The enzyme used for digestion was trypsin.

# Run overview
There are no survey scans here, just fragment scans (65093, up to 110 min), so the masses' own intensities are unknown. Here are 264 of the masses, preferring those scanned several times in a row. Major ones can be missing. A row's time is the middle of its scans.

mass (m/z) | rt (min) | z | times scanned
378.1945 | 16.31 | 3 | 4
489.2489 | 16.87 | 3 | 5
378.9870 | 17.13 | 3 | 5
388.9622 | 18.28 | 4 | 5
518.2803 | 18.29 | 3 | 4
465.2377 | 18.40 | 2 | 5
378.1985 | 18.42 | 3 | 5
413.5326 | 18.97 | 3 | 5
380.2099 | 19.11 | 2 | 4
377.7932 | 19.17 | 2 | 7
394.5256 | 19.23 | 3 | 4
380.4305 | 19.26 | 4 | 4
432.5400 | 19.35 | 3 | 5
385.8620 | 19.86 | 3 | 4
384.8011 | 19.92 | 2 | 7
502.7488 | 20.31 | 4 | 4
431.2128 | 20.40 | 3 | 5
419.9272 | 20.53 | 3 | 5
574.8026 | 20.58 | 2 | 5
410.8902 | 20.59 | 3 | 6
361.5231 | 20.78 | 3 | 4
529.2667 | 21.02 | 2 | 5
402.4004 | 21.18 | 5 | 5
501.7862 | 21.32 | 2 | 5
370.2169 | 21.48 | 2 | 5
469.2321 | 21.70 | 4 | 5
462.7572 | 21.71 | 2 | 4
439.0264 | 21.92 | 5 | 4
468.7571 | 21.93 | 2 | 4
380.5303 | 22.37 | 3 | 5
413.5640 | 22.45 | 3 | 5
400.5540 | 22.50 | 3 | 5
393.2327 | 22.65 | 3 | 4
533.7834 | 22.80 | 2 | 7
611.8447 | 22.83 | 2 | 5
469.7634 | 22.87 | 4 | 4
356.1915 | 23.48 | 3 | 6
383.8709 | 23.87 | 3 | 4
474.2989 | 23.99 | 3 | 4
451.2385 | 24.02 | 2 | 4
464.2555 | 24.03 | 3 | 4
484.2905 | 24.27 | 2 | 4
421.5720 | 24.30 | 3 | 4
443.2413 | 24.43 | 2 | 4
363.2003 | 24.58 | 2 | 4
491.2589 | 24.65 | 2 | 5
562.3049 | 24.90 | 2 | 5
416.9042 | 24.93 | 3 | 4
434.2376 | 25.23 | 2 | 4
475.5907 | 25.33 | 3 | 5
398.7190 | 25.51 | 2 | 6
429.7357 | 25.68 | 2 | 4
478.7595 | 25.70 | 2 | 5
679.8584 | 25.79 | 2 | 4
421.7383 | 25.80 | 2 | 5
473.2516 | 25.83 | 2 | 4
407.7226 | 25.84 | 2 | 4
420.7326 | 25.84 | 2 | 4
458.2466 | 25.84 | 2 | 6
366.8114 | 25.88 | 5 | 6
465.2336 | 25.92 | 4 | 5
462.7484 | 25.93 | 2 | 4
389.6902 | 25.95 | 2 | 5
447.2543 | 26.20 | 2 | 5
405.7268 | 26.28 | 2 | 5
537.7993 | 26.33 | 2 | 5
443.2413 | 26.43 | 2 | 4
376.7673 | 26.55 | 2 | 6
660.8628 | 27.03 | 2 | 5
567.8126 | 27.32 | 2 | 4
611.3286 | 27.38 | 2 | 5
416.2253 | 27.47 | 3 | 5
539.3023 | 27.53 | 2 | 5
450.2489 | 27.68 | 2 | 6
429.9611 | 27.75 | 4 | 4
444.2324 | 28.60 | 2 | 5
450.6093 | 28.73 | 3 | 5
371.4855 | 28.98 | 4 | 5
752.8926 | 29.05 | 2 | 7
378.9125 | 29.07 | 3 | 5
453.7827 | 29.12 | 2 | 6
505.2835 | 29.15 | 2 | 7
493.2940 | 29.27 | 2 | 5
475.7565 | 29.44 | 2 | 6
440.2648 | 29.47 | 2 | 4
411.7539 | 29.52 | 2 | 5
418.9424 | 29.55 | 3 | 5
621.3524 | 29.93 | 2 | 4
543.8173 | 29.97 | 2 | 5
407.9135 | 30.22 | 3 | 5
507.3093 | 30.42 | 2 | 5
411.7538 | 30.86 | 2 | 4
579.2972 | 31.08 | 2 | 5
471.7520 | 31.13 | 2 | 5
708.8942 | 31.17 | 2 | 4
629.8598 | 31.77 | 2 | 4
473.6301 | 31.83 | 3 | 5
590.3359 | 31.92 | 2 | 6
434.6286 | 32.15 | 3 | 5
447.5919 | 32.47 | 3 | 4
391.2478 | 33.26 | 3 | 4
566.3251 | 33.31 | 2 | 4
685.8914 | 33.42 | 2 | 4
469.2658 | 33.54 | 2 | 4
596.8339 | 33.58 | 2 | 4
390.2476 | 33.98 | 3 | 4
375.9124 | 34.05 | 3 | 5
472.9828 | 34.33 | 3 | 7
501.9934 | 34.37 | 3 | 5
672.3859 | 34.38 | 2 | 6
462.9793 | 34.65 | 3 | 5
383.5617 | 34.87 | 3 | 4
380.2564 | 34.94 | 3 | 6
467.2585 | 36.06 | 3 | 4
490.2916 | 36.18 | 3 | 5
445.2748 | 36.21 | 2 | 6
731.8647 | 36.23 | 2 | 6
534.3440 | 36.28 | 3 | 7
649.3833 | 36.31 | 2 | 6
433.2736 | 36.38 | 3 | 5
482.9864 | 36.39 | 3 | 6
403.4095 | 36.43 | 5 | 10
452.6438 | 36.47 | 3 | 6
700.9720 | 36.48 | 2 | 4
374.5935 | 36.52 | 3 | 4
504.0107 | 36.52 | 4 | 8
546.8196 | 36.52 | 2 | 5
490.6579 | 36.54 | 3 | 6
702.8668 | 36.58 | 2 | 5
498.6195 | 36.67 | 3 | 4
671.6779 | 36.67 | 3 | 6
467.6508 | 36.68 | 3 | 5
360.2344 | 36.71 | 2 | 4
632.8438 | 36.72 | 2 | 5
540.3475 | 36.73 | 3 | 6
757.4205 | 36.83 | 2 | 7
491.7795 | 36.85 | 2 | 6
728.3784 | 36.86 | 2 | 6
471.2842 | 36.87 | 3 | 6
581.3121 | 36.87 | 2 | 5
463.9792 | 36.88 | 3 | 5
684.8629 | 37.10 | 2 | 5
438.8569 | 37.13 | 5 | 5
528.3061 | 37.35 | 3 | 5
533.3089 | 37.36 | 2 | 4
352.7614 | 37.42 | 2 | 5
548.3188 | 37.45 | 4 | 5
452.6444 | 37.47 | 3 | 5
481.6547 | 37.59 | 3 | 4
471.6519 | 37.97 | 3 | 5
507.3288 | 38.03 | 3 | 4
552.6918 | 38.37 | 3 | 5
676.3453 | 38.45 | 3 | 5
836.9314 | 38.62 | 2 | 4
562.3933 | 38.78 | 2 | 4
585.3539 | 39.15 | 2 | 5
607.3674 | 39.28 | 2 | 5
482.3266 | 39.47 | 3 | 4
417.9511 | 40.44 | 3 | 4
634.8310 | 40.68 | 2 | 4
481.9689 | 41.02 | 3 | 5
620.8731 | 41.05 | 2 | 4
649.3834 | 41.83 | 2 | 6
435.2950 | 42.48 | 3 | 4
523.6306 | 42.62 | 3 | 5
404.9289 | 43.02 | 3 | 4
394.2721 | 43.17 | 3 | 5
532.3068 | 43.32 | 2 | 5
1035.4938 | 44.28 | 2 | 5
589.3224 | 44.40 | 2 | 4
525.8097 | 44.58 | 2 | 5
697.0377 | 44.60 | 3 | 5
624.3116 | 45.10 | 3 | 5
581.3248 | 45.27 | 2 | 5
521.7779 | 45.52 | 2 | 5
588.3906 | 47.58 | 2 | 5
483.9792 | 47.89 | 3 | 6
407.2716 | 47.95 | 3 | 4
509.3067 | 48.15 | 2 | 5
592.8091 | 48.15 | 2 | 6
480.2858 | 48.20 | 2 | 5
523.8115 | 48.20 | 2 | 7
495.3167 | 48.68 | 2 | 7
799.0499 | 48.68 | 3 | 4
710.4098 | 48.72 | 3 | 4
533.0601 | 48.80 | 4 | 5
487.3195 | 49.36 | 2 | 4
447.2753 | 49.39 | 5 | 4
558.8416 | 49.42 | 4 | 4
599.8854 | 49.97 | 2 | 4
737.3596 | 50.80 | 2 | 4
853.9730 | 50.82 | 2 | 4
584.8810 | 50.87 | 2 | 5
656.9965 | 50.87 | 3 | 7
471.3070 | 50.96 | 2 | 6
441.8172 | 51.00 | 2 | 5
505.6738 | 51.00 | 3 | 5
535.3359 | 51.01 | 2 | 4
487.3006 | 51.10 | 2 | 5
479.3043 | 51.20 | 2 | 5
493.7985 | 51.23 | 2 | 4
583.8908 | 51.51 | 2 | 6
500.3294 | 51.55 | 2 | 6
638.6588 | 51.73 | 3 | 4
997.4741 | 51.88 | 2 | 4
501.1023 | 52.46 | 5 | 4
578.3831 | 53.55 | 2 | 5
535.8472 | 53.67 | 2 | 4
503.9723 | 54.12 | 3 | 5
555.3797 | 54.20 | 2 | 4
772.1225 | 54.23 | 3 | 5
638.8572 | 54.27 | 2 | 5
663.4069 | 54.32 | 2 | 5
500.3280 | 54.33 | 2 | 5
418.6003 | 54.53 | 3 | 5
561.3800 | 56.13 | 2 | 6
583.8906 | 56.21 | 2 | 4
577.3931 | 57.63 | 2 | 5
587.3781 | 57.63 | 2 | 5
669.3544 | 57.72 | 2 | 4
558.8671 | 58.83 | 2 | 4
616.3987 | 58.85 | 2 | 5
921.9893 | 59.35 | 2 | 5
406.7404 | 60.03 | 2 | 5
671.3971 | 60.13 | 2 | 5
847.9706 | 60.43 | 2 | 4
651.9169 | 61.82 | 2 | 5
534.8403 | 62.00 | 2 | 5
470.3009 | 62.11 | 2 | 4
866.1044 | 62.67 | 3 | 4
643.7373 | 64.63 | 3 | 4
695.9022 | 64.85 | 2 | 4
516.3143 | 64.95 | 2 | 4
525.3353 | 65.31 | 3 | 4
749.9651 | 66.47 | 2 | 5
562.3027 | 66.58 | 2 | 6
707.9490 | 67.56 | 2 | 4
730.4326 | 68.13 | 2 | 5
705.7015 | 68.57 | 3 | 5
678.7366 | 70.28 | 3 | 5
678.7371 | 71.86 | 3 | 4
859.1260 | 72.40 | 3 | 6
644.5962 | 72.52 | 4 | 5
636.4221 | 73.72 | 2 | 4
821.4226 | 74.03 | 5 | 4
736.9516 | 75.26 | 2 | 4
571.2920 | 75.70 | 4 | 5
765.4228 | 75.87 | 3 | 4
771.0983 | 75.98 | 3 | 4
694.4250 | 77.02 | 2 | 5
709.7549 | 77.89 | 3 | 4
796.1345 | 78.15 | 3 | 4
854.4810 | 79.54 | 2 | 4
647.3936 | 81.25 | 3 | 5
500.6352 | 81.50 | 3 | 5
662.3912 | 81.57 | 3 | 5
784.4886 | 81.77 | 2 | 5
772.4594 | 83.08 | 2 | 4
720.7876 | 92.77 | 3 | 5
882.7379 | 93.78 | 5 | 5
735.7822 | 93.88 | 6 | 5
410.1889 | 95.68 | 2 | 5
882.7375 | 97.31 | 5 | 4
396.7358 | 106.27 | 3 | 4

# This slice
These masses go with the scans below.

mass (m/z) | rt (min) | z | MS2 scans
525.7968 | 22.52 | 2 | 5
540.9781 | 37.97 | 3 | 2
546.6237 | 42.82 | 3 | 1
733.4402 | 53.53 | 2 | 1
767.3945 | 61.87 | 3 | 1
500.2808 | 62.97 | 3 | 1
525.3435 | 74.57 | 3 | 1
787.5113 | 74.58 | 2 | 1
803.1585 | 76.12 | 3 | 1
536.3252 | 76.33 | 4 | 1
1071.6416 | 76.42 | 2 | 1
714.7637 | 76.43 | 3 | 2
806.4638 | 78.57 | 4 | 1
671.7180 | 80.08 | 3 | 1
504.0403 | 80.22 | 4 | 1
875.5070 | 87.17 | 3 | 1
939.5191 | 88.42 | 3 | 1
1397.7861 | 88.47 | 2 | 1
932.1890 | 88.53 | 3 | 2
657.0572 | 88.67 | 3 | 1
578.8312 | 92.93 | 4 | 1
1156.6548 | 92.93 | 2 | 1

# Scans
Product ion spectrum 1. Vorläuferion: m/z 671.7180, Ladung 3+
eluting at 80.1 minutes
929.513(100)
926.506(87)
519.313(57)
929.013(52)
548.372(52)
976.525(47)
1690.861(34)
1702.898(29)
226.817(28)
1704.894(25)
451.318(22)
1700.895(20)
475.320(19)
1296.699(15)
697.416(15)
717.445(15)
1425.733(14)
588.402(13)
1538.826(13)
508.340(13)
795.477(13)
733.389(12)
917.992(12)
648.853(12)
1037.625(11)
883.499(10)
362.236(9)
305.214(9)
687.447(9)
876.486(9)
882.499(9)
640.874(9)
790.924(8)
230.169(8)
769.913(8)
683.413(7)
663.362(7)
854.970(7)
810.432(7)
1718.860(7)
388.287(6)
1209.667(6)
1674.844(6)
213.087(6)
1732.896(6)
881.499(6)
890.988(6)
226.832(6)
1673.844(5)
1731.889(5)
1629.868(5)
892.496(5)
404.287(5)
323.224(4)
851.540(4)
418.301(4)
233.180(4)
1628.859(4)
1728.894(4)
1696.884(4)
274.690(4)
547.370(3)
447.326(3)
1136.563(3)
Assigned peaks:
519.313,y5++
548.372,y2
976.525,b7
451.318,y1
475.320,b2
1296.699,y8
717.445,b4
1425.733,y9
588.402,b3
1538.826,y10
733.389,b10++
648.853,y8++
1037.625,y5
362.236,b1
305.214,tag ion
687.447,y3-NH3
769.913,y10++
1209.667,y7
851.540,y4
274.690,y2++
447.326,a2
Best match: [TMTpro]-GLLESGDWFRPK[TMTpro]
Estimated probability: 99%
Also possible: none in contention

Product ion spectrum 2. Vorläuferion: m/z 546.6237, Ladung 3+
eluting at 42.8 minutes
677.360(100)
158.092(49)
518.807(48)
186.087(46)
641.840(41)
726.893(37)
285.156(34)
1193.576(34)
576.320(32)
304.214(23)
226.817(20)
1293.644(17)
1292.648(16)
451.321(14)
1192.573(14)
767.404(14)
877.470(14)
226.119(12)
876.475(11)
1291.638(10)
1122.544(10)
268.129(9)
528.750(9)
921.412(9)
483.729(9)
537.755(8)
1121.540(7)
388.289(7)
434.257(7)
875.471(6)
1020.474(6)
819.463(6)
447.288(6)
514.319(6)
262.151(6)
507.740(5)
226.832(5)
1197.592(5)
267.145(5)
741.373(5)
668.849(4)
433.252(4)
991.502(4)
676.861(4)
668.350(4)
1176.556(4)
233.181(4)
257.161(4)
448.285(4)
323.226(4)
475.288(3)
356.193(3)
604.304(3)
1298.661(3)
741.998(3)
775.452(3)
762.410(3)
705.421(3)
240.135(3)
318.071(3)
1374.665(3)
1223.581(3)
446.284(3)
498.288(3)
Assigned peaks:
677.360,y9++
158.092,a2
518.807,y6++
186.087,b2
641.840,y8++
726.893,y10++
285.156,b3
576.320,y7++
304.214,y2++
451.321,y1
268.129,b3-NH3
819.463,y4-NH3
267.145,b3-H2O
668.849,y9-NH3++
668.350,y9-H2O++
257.161,a3
475.288,y5++
356.193,b4
762.410,y11++
705.421,y3-NH3
Best match: NAVAMDSLNDRK[TMTpro]
Estimated probability: 99%
Also possible: none in contention

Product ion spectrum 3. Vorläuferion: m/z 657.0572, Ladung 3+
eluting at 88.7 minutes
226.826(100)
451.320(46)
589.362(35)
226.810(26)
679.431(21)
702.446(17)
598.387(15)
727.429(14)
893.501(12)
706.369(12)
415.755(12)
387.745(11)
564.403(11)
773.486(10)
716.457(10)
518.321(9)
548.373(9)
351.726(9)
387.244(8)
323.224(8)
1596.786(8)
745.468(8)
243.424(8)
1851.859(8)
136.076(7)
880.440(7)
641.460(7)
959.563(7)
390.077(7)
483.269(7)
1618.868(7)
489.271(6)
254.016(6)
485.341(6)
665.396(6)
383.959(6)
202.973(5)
Assigned peaks:
451.320,y1
589.362,b4
702.446,b5
598.387,y2
727.429,y3
773.486,b6
518.321,b3
Best match: [TMTpro]-AAAAIAGELGLEFK[TMTpro]
Estimated probability: 99%
Also possible: none in contention

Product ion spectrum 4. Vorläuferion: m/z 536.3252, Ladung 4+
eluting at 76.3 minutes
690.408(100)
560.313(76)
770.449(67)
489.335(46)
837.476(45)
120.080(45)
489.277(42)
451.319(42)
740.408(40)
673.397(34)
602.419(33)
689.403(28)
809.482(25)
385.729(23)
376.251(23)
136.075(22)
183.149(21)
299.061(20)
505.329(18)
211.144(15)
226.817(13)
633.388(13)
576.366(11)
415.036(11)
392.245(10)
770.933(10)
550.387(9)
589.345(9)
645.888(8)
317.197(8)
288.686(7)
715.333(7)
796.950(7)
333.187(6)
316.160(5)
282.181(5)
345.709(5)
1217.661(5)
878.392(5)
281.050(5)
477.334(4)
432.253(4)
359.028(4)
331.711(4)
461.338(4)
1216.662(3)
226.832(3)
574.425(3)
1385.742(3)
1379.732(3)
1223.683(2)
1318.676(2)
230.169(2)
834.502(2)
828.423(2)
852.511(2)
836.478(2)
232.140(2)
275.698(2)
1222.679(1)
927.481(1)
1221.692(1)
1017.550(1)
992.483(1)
Assigned peaks:
489.335,b2
837.476,b12-H2O++
451.319,y1
740.408,b10++
602.419,b3
689.403,y9++
376.251,b1
136.075,Y immonium
770.933,y10++
550.387,y2
589.345,y7++
645.888,y8++
796.950,b11++
461.338,a2
574.425,a3
834.502,b5-H2O
852.511,b5
275.698,y2++
Best match: [TMTpro]-ALLYSINREDLVK[TMTpro]
Estimated probability: 99%
Also possible: none in contention
Likely interfering peptide: [TMTpro]-SIAGGFPLAGVTGR/3 at m/z 536.31, with y2 232.140, y3 333.187, y4 432.253, y5 489.277, b2 505.329, y6 560.313, b3 576.366, b4 633.388, y7 673.397, b5 690.408, y8 770.449

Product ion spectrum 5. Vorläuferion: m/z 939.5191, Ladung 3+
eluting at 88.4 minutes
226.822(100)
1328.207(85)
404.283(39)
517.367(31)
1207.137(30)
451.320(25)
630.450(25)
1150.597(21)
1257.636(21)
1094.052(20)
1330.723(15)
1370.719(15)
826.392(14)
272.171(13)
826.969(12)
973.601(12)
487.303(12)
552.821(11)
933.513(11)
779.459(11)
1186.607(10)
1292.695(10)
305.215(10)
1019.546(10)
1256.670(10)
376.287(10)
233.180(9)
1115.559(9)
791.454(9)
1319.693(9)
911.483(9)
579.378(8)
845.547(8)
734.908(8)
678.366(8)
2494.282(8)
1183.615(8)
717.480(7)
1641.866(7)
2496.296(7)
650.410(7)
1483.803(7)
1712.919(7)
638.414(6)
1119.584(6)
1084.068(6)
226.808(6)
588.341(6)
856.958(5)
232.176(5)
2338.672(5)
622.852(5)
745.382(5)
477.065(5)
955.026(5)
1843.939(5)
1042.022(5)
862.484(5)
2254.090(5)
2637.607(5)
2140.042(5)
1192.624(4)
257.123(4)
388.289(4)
Assigned peaks:
404.283,b1
517.367,b2
1207.137,y20++
451.320,y1
630.450,b3
1150.597,y19++
1257.636,y9
1094.052,y18++
1370.719,y10
973.601,b6
933.513,p-H2O+++
779.459,y4
1186.607,y8
305.215,tag ion
376.287,a1
1115.559,y7
579.378,y2
845.547,b5
717.480,b4
1641.866,y13
650.410,y3
1483.803,y11
1712.919,y14
856.958,y14++
1843.939,y15
1042.022,y17-NH3++
257.123,internal QQ
Best match: [TMTpro]-VILSQQMASAIIAAGQEEAQK[TMTpro] + a sodium ion in place of a proton (+21.982 Da) (site open)
Estimated probability: 90%
Also possible: none in contention

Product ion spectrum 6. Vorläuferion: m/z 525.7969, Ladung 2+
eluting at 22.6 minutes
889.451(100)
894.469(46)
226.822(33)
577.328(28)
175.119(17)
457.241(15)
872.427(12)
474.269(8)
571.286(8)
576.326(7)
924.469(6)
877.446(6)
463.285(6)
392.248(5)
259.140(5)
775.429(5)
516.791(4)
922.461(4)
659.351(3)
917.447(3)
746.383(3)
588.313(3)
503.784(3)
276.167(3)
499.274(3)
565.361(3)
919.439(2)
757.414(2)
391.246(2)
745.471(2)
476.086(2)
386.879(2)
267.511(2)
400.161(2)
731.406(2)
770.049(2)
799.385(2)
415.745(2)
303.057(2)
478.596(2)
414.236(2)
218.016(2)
Assigned peaks:
577.328,b3
175.119,y1
457.241,y4-NH3
474.269,y4
571.286,y5-NH3
463.285,b2
392.248,b1
259.140,y2-NH3
775.429,b5
516.791,p-H2O++
659.351,y6
588.313,y5
276.167,y2
757.414,b5-H2O
Best match: [TMTpro]-SANPTTR
Estimated probability: 95%
Also possible: none in contention

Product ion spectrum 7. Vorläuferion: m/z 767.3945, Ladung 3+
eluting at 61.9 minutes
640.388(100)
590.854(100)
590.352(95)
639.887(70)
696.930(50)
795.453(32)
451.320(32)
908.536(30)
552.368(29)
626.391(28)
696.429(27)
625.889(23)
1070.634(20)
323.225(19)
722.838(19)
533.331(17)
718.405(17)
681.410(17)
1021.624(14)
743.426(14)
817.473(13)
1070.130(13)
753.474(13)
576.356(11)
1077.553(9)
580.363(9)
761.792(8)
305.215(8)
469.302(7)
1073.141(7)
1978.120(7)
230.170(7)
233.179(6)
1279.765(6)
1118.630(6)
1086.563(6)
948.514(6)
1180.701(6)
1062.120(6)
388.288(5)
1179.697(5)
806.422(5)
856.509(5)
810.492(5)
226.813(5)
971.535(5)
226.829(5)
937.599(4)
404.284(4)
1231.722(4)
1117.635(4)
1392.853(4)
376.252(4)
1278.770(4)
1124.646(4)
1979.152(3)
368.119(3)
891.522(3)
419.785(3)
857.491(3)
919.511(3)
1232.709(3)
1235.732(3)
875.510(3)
Assigned peaks:
451.320,y1
722.838,b10++
718.405,b4
743.426,y3
817.473,b5
1077.553,b7
580.363,y2
305.215,tag ion
1086.563,y6
948.514,b6
856.509,y4
971.535,y5
404.284,b1
Best match: [TMTpro]-VNAEVMEHDDLYEK[TMTpro]
Estimated probability: 90%
Also possible: none in contention

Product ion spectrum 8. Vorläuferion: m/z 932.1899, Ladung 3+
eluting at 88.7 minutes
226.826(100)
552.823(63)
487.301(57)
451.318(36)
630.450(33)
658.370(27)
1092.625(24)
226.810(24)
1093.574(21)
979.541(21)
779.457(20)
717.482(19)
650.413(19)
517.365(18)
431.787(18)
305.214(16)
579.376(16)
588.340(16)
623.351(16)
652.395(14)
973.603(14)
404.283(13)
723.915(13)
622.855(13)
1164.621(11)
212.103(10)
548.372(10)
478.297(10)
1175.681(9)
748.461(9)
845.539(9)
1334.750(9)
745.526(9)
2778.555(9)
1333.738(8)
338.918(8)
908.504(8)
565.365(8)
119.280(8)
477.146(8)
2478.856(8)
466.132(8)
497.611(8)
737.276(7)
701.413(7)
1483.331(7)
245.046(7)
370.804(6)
Compared with scan 5, the neutral mass is about 21.99 Da lighter. Recurring here: scan 5's b3, b4, b5, b6, y1, y2, y3 and y4. Moved by the same mass: that scan's y7 to 1093.574, y8 to 1164.621.
Assigned peaks:
451.318,y1
630.450,b3
1093.574,y7
779.457,y4
717.482,b4
650.413,y3
517.365,b2
305.214,tag ion
579.376,y2
973.603,b6
404.283,b1
1164.621,y8
1175.681,b8
845.539,b5
1334.750,b10 isotope
1333.738,b10
908.504,y5
Best match: [TMTpro]-VILSQQMASAIIAAGQEEAQK[TMTpro]
Estimated probability: 99%
Also possible: none in contention

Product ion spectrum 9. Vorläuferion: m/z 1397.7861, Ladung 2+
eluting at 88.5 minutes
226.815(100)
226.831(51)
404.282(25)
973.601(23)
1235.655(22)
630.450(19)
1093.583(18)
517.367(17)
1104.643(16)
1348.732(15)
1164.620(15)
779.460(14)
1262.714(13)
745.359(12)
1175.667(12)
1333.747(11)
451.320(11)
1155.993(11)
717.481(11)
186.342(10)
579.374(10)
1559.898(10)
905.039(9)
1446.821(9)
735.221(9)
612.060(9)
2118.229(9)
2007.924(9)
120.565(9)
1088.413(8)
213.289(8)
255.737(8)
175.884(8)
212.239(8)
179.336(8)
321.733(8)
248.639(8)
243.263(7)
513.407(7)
Same neutral mass as scan 8, at another charge and at about the same time. The peaks in common include scan 8's b6, b8, b10, y1, y2, y4, y7 and y8.
Assigned peaks:
404.282,b1
973.601,b6
1235.655,y9
630.450,b3
1093.583,y7
517.367,b2
1104.643,b7
1348.732,y10
1164.620,y8
779.460,y4
1262.714,b9
1175.667,b8
1333.747,b10
451.320,y1
717.481,b4
579.374,y2
1559.898,b12
1446.821,b11
Best match: [TMTpro]-VILSQQMASAIIAAGQEEAQK[TMTpro]
Estimated probability: 99%
Also possible: none in contention

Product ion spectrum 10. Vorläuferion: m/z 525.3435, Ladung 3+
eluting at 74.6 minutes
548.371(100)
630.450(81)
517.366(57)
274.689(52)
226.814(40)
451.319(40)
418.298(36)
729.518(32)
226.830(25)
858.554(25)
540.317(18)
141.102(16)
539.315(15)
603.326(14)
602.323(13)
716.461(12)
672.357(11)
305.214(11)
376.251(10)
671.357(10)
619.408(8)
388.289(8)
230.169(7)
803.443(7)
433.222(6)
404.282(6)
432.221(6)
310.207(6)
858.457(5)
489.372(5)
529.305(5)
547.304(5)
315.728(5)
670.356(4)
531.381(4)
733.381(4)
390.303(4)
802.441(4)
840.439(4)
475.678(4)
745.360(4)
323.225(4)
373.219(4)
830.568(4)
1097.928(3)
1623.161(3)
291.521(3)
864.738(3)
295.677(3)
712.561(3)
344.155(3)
Assigned peaks:
548.371,y2
630.450,b3
517.366,b2
274.689,y2++
451.319,y1
418.298,b1
729.518,b4
858.554,b5
716.461,y4
305.214,tag ion
619.408,y3
310.207,y3++
489.372,a2
390.303,a1
830.568,a5
Best match: [TMTpro]-LVLVEPAPK[TMTpro]
Estimated probability: 99%
Also possible: none in contention
Likely interfering peptide: [TMTpro]-AYMVSLGIAADR/3 at m/z 524.29, with y4 432.221, b2 539.315, y6 602.323, b3 670.356, y8 802.441

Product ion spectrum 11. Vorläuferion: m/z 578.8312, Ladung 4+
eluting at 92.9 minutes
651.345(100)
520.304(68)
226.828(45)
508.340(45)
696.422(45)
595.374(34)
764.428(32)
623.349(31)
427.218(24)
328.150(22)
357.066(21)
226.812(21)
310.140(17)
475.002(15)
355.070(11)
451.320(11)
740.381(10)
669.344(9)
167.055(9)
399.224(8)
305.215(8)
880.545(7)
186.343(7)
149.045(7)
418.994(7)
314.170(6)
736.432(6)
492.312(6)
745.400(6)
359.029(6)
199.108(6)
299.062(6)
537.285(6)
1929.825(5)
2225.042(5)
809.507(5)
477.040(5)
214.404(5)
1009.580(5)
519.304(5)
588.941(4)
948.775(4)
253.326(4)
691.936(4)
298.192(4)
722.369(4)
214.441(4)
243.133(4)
Assigned peaks:
651.345,b3
520.304,b2
508.340,y2
696.422,y4
595.374,y3
764.428,b4
623.349,a3
427.218,internal PTEV
328.150,internal PTE
310.140,internal PTE-H2O
451.320,y1
669.344,internal PTEVLE
305.215,tag ion
880.545,y6
314.170,internal LEA
736.432,a4
492.312,a2
199.108,internal PT
809.507,y5
1009.580,y7
298.192,y3++
243.133,internal LE
Best match: [TMTpro]-TNMIPTEVLEAITSGK[TMTpro]
Estimated probability: 99%
Also possible: none in contention

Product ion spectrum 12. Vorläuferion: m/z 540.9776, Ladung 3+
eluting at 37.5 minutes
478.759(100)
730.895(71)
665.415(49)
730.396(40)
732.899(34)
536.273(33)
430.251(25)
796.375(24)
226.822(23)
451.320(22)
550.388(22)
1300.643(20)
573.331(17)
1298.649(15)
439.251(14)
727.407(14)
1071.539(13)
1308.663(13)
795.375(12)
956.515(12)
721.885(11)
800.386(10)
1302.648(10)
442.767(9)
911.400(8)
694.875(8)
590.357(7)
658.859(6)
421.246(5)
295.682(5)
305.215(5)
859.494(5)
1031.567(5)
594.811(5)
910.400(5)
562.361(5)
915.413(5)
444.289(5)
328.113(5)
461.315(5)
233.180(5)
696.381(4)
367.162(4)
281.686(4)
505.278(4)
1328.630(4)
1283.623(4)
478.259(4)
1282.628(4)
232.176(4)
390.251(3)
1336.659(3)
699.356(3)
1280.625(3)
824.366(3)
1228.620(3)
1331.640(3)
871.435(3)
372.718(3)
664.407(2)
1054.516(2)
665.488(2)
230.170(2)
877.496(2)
Assigned peaks: -
Best match: none found

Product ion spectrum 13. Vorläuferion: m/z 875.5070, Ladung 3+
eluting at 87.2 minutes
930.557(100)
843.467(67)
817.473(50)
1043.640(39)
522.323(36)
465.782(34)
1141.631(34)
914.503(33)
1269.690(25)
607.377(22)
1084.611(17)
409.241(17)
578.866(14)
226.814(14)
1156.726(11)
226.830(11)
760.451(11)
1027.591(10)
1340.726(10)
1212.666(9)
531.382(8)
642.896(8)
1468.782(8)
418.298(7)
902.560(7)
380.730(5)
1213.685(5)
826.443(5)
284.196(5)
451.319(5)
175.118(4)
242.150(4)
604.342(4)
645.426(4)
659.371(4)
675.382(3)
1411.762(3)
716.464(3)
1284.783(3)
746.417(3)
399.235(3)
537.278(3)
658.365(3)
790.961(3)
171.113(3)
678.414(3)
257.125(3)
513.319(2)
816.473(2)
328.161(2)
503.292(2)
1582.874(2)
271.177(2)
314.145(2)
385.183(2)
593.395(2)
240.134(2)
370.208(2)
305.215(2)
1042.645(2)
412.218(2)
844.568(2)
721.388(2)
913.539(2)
Assigned peaks:
930.557,b6
843.467,y9
817.473,b5
1043.640,b7
1141.631,y13
914.503,y10
1269.690,y15
1084.611,y12
1156.726,b8
760.451,b4
1027.591,y11
1340.726,y16
1212.666,y14
531.382,b2
1468.782,y18
418.298,b1
902.560,a6
826.443,y9-NH3
284.196,internal GLI
175.118,y1
242.150,internal IGA
604.342,y6
645.426,b3
675.382,y7
1411.762,y17
1284.783,b10
746.417,y8
171.113,internal GL
257.125,internal GAAG
503.292,y5
271.177,y2-NH3
240.134,internal APA
305.215,tag ion
412.218,internal PAATA
913.539,b6-NH3
Best match: [TMTpro]-LINDGLIIGAAGAGGLAPAATAGSLR
Estimated probability: 99%
Also possible: none in contention

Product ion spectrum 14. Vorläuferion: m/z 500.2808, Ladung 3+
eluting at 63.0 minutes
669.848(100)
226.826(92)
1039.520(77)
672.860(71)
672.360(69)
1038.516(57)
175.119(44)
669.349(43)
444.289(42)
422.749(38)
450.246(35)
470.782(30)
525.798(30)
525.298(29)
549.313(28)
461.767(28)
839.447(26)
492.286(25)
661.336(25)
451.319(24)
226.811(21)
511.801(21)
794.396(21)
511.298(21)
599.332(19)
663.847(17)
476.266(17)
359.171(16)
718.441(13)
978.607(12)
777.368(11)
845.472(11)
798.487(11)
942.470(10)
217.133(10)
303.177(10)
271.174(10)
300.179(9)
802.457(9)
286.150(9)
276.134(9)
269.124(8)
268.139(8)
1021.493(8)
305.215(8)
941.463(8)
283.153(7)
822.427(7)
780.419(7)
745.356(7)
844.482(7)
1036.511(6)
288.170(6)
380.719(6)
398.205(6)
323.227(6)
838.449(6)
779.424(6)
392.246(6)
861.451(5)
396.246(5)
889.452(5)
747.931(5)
Assigned peaks:
1038.516,y8
175.119,y1
450.246,y3
525.798,b6++ isotope
525.298,b6++
549.313,y4
794.396,y6
359.171,internal PFN
777.368,y6-NH3
303.177,y2
271.174,b2-NH3++
802.457,b4-NH3
286.150,y2-NH3
1021.493,y8-NH3
305.215,tag ion
941.463,y7
Best match: [TMTpro]-RPFNMVFQR
Estimated probability: 99%
Also possible: none in contention

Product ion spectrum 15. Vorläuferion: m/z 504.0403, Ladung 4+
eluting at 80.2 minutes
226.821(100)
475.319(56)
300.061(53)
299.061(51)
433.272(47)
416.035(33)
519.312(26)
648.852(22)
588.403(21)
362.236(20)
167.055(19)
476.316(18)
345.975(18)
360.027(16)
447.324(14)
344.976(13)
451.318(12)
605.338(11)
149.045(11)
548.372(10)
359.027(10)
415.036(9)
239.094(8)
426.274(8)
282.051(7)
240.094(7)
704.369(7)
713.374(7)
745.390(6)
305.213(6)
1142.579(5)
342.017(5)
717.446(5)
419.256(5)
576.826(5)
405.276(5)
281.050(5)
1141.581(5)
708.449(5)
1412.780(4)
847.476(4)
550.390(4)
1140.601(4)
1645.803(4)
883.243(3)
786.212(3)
The same neutral mass as scan 1, at another charge and at about the same time. Shared peaks include that scan's b1, b2, b3, b4, y1, y2, y5++ and y8++.
Assigned peaks:
475.319,b2
519.312,y5++
648.852,y8++
588.403,b3
362.236,b1
447.324,a2
451.318,y1
605.338,y7++
548.372,y2
426.274,y4++
704.369,y9-H2O++
713.374,y9++
305.213,tag ion
717.446,b4
576.826,y6++
Best match: [TMTpro]-GLLESGDWFRPK[TMTpro]
Estimated probability: 99%
Also possible: none in contention

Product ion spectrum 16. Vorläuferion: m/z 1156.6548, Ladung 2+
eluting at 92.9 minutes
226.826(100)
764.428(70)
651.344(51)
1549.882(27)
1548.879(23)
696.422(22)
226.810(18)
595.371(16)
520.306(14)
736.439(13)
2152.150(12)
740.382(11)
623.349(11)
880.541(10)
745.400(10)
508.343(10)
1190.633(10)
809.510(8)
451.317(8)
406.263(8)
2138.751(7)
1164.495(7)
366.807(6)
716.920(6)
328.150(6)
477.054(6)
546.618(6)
The same neutral mass as scan 11, in a different charge state and at about the same time. Recurring here: that scan's b3, b4, y1, y2, y3, y4, y5 and y6.
Assigned peaks:
764.428,b4
651.344,b3
1549.882,y12 isotope
1548.879,y12
696.422,y4
595.371,y3
520.306,b2
623.349,a3
880.541,y6
508.343,y2
1190.633,b8
809.510,y5
451.317,y1
406.263,b1
328.150,internal PTE
Best match: [TMTpro]-TNMIPTEVLEAITSGK[TMTpro]
Estimated probability: 99%
Also possible: none in contention

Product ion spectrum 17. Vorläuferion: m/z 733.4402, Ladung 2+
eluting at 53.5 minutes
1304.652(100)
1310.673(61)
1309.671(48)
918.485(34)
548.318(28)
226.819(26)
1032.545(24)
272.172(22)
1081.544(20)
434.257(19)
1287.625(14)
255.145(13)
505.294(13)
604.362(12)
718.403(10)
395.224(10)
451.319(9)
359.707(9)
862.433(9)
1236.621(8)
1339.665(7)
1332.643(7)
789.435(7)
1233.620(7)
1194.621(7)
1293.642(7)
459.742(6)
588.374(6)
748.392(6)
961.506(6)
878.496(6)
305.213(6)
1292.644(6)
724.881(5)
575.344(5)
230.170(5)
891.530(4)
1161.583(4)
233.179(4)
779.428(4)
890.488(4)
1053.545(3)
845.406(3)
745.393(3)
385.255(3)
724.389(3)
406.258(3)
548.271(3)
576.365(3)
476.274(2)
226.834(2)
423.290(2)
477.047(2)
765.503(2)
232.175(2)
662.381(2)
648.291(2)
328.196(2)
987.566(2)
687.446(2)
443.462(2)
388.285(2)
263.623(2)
Assigned peaks:
451.319,y1
588.374,y2
878.496,b7
305.213,tag ion
575.344,b4
891.530,y5
779.428,b6
476.274,b3
687.446,y3
Best match: [TMTpro]-GGGVFGVHK[TMTpro]
Estimated probability: 90%
Also possible: none in contention
Likely interfering peptide: [TMTpro]-EAVNAEYIPR/2 at m/z 733.40, with y2 272.172, y3 385.255, y4 548.318, b3 604.362, b4 718.403, y6 748.392, b5 789.435, y7 862.433, y8 961.506, y9 1032.545, b7 1081.544, b8 1194.621

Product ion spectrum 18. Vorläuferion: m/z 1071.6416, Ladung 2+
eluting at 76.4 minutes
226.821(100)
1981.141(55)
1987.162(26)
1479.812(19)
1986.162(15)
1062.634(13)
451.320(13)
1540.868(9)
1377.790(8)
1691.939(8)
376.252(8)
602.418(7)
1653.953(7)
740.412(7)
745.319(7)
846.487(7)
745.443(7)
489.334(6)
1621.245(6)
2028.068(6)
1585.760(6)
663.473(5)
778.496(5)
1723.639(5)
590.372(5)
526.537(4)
Same neutral mass as scan 4, at another charge and at about the same time. Recurring here: scan 4's b1, b2, b3, b10++ and y1.
Assigned peaks:
1479.812,b10
1062.634,p-H2O++
451.320,y1
1540.868,y10
1377.790,y9
376.252,b1
602.418,b3
1653.953,y11
740.412,b10++
846.487,b12++
489.334,b2
663.473,y3
778.496,y4
Best match: [TMTpro]-ALLYSINREDLVK[TMTpro]
Estimated probability: 99%
Also possible: none in contention

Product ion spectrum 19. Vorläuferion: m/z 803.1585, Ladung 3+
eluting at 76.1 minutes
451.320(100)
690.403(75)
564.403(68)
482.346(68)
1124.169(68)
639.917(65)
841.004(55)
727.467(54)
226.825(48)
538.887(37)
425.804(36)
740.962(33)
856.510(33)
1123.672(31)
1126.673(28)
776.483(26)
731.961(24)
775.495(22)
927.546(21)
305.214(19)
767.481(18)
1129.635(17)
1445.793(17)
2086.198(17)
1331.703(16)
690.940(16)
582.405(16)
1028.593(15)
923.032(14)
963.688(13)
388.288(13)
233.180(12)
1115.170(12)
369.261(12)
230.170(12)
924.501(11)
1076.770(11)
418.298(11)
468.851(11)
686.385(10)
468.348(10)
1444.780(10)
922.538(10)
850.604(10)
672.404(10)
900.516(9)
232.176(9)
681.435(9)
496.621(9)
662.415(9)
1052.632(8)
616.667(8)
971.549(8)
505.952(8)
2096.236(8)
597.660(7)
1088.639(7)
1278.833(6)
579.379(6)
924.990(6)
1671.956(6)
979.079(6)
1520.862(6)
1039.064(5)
Assigned peaks:
451.320,y1
564.403,y2
482.346,b3++
639.917,b6++
841.004,b10++
727.467,y3
538.887,b4++
425.804,b2++
740.962,b8++
856.510,y4
776.483,b9++
731.961,b8-H2O++
927.546,y5
305.214,tag ion
767.481,b9-H2O++
1129.635,y7
1445.793,y10 isotope
1331.703,y9
582.405,b5++
1028.593,y6
923.032,b11++ isotope
963.688,b3
369.261,b1++
1076.770,b4
1444.780,y10
922.538,b11++
850.604,b2
681.435,b7-H2O++
1278.833,b6
979.079,b12++
Best match: [TMTpro]-K[TMTpro]LIISDTTAEYLK[TMTpro]
Estimated probability: 99%
Also possible: none in contention

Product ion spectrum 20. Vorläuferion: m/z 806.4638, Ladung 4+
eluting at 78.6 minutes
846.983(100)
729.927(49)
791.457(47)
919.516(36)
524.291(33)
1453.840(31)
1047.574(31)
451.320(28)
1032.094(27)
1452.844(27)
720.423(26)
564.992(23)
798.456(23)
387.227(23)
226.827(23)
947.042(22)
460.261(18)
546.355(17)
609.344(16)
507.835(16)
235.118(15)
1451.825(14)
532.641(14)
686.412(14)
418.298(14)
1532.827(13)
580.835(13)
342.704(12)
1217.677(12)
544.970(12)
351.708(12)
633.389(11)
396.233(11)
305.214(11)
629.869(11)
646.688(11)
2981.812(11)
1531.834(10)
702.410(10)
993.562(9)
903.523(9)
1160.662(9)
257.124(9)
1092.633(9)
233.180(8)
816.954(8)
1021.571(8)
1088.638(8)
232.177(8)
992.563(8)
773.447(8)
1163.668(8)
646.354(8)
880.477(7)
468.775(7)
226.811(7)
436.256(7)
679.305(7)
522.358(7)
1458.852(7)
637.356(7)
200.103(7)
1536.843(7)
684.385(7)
Assigned peaks:
846.983,y9++
729.927,y7++
791.457,b5
919.516,b6
1047.574,b7
451.320,y1
1032.094,y13++
720.423,b4
564.992,y9+++
798.456,y8++
947.042,y11++
546.355,b2
507.835,y3++
235.118,internal PH
532.641,y8+++
686.412,y6++
418.298,b1
1217.677,b9
633.389,b3
305.214,tag ion
629.869,y5++
702.410,b4-H2O
903.523,y10++
1160.662,b8
257.124,internal QQ
1088.638,y14++
773.447,b5-H2O
679.305,internal PHSLED
1458.852,y7
200.103,internal AQ
Best match: [TMTpro]-LQSSAQQIGISLPHSLEDMK[TMTpro]K[TMTpro]
Estimated probability: 99%
Also possible: none in contention

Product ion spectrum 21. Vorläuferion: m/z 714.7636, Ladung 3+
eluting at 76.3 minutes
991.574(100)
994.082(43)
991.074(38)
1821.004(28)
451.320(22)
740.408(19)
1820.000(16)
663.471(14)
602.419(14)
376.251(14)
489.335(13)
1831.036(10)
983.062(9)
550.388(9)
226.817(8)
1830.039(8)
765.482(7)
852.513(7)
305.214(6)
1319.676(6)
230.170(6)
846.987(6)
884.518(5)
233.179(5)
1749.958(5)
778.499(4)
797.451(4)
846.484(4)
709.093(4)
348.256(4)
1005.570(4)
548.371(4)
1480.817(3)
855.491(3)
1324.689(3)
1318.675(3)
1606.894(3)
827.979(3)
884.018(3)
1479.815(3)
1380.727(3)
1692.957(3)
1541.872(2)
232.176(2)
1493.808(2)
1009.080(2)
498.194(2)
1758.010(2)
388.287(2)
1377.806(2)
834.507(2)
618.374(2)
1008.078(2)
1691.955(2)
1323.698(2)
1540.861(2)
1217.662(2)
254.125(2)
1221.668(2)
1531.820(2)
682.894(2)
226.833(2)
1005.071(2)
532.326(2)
The same neutral mass as scan 18, in a different charge state and at about the same time. The peaks in common include that scan's b10, b10++, b12++, y1, y3, y4, y9 and y10.
Assigned peaks:
451.320,y1
740.408,b10++
663.471,y3
602.419,b3
376.251,b1
489.335,b2
550.388,y2
765.482,b4
852.513,b5
305.214,tag ion
846.987,b12++ isotope
884.518,y12++ isotope
778.499,y4
846.484,b12++
709.093,p-NH3+++
348.256,a1
1480.817,b10 isotope
884.018,y12++
1479.815,b10
1692.957,b12 isotope
1541.872,y10 isotope
1377.806,y9
834.507,b5-H2O
618.374,b8++
1691.955,b12
1540.861,y10
682.894,b9++
532.326,y6++
Best match: [TMTpro]-ALLYSINREDLVK[TMTpro]
Estimated probability: 99%
Also possible: none in contention

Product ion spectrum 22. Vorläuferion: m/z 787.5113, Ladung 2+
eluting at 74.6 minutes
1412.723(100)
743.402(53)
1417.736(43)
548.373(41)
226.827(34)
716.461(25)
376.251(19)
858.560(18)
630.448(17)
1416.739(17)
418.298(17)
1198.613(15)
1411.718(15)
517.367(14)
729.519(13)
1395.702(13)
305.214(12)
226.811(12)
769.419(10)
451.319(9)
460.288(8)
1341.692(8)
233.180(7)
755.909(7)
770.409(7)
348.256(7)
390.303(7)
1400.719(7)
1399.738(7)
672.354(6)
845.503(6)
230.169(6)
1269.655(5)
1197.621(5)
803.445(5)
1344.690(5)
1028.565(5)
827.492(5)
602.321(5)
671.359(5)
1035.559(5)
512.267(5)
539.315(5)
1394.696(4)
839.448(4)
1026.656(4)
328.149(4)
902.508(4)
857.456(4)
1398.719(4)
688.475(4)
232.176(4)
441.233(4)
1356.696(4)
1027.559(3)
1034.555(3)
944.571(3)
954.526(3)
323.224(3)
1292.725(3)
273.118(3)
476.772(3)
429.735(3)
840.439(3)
Same neutral mass as scan 10, at another charge and at about the same time. The peaks in common include that scan's b1, b2, b3, b4, b5, y1, y2 and y4.
Assigned peaks:
548.373,y2
716.461,y4
858.560,b5
630.448,b3
418.298,b1
517.367,b2
729.519,b4
305.214,tag ion
451.319,y1
390.303,a1
845.503,y5
827.492,y5-H2O
1026.656,b7
944.571,y6
Best match: [TMTpro]-LVLVEPAPK[TMTpro]
Estimated probability: 99%
Also possible: none in contention

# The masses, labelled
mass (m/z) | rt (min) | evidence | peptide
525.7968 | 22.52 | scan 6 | [TMTpro]-SANPTTR
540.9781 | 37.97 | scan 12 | unlabelled
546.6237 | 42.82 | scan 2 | NAVAMDSLNDRK[TMTpro]
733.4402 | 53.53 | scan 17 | [TMTpro]-GGGVFGVHK[TMTpro]
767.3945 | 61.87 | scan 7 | [TMTpro]-VNAEVMEHDDLYEK[TMTpro]
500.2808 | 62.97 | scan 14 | [TMTpro]-RPFNMVFQR
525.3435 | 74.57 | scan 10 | [TMTpro]-LVLVEPAPK[TMTpro]
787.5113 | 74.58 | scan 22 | [TMTpro]-LVLVEPAPK[TMTpro]
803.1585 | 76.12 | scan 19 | [TMTpro]-K[TMTpro]LIISDTTAEYLK[TMTpro]
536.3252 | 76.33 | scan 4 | [TMTpro]-ALLYSINREDLVK[TMTpro]
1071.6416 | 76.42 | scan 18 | [TMTpro]-ALLYSINREDLVK[TMTpro]
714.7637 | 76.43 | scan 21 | [TMTpro]-ALLYSINREDLVK[TMTpro]
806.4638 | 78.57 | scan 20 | [TMTpro]-LQSSAQQIGISLPHSLEDMK[TMTpro]K[TMTpro]
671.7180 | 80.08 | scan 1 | [TMTpro]-GLLESGDWFRPK[TMTpro]
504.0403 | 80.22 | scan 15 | [TMTpro]-GLLESGDWFRPK[TMTpro]
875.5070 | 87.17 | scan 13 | [TMTpro]-LINDGLIIGAAGAGGLAPAATAGSLR
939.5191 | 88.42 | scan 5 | [TMTpro]-VILSQQMASAIIAAGQEEAQK[TMTpro], carrying a sodium ion in place of a proton (+21.982 Da) at an undetermined site
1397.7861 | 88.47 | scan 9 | [TMTpro]-VILSQQMASAIIAAGQEEAQK[TMTpro]
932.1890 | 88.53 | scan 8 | [TMTpro]-VILSQQMASAIIAAGQEEAQK[TMTpro]
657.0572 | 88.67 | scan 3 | [TMTpro]-AAAAIAGELGLEFK[TMTpro]
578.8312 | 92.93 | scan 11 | [TMTpro]-TNMIPTEVLEAITSGK[TMTpro]
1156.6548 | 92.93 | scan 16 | [TMTpro]-TNMIPTEVLEAITSGK[TMTpro]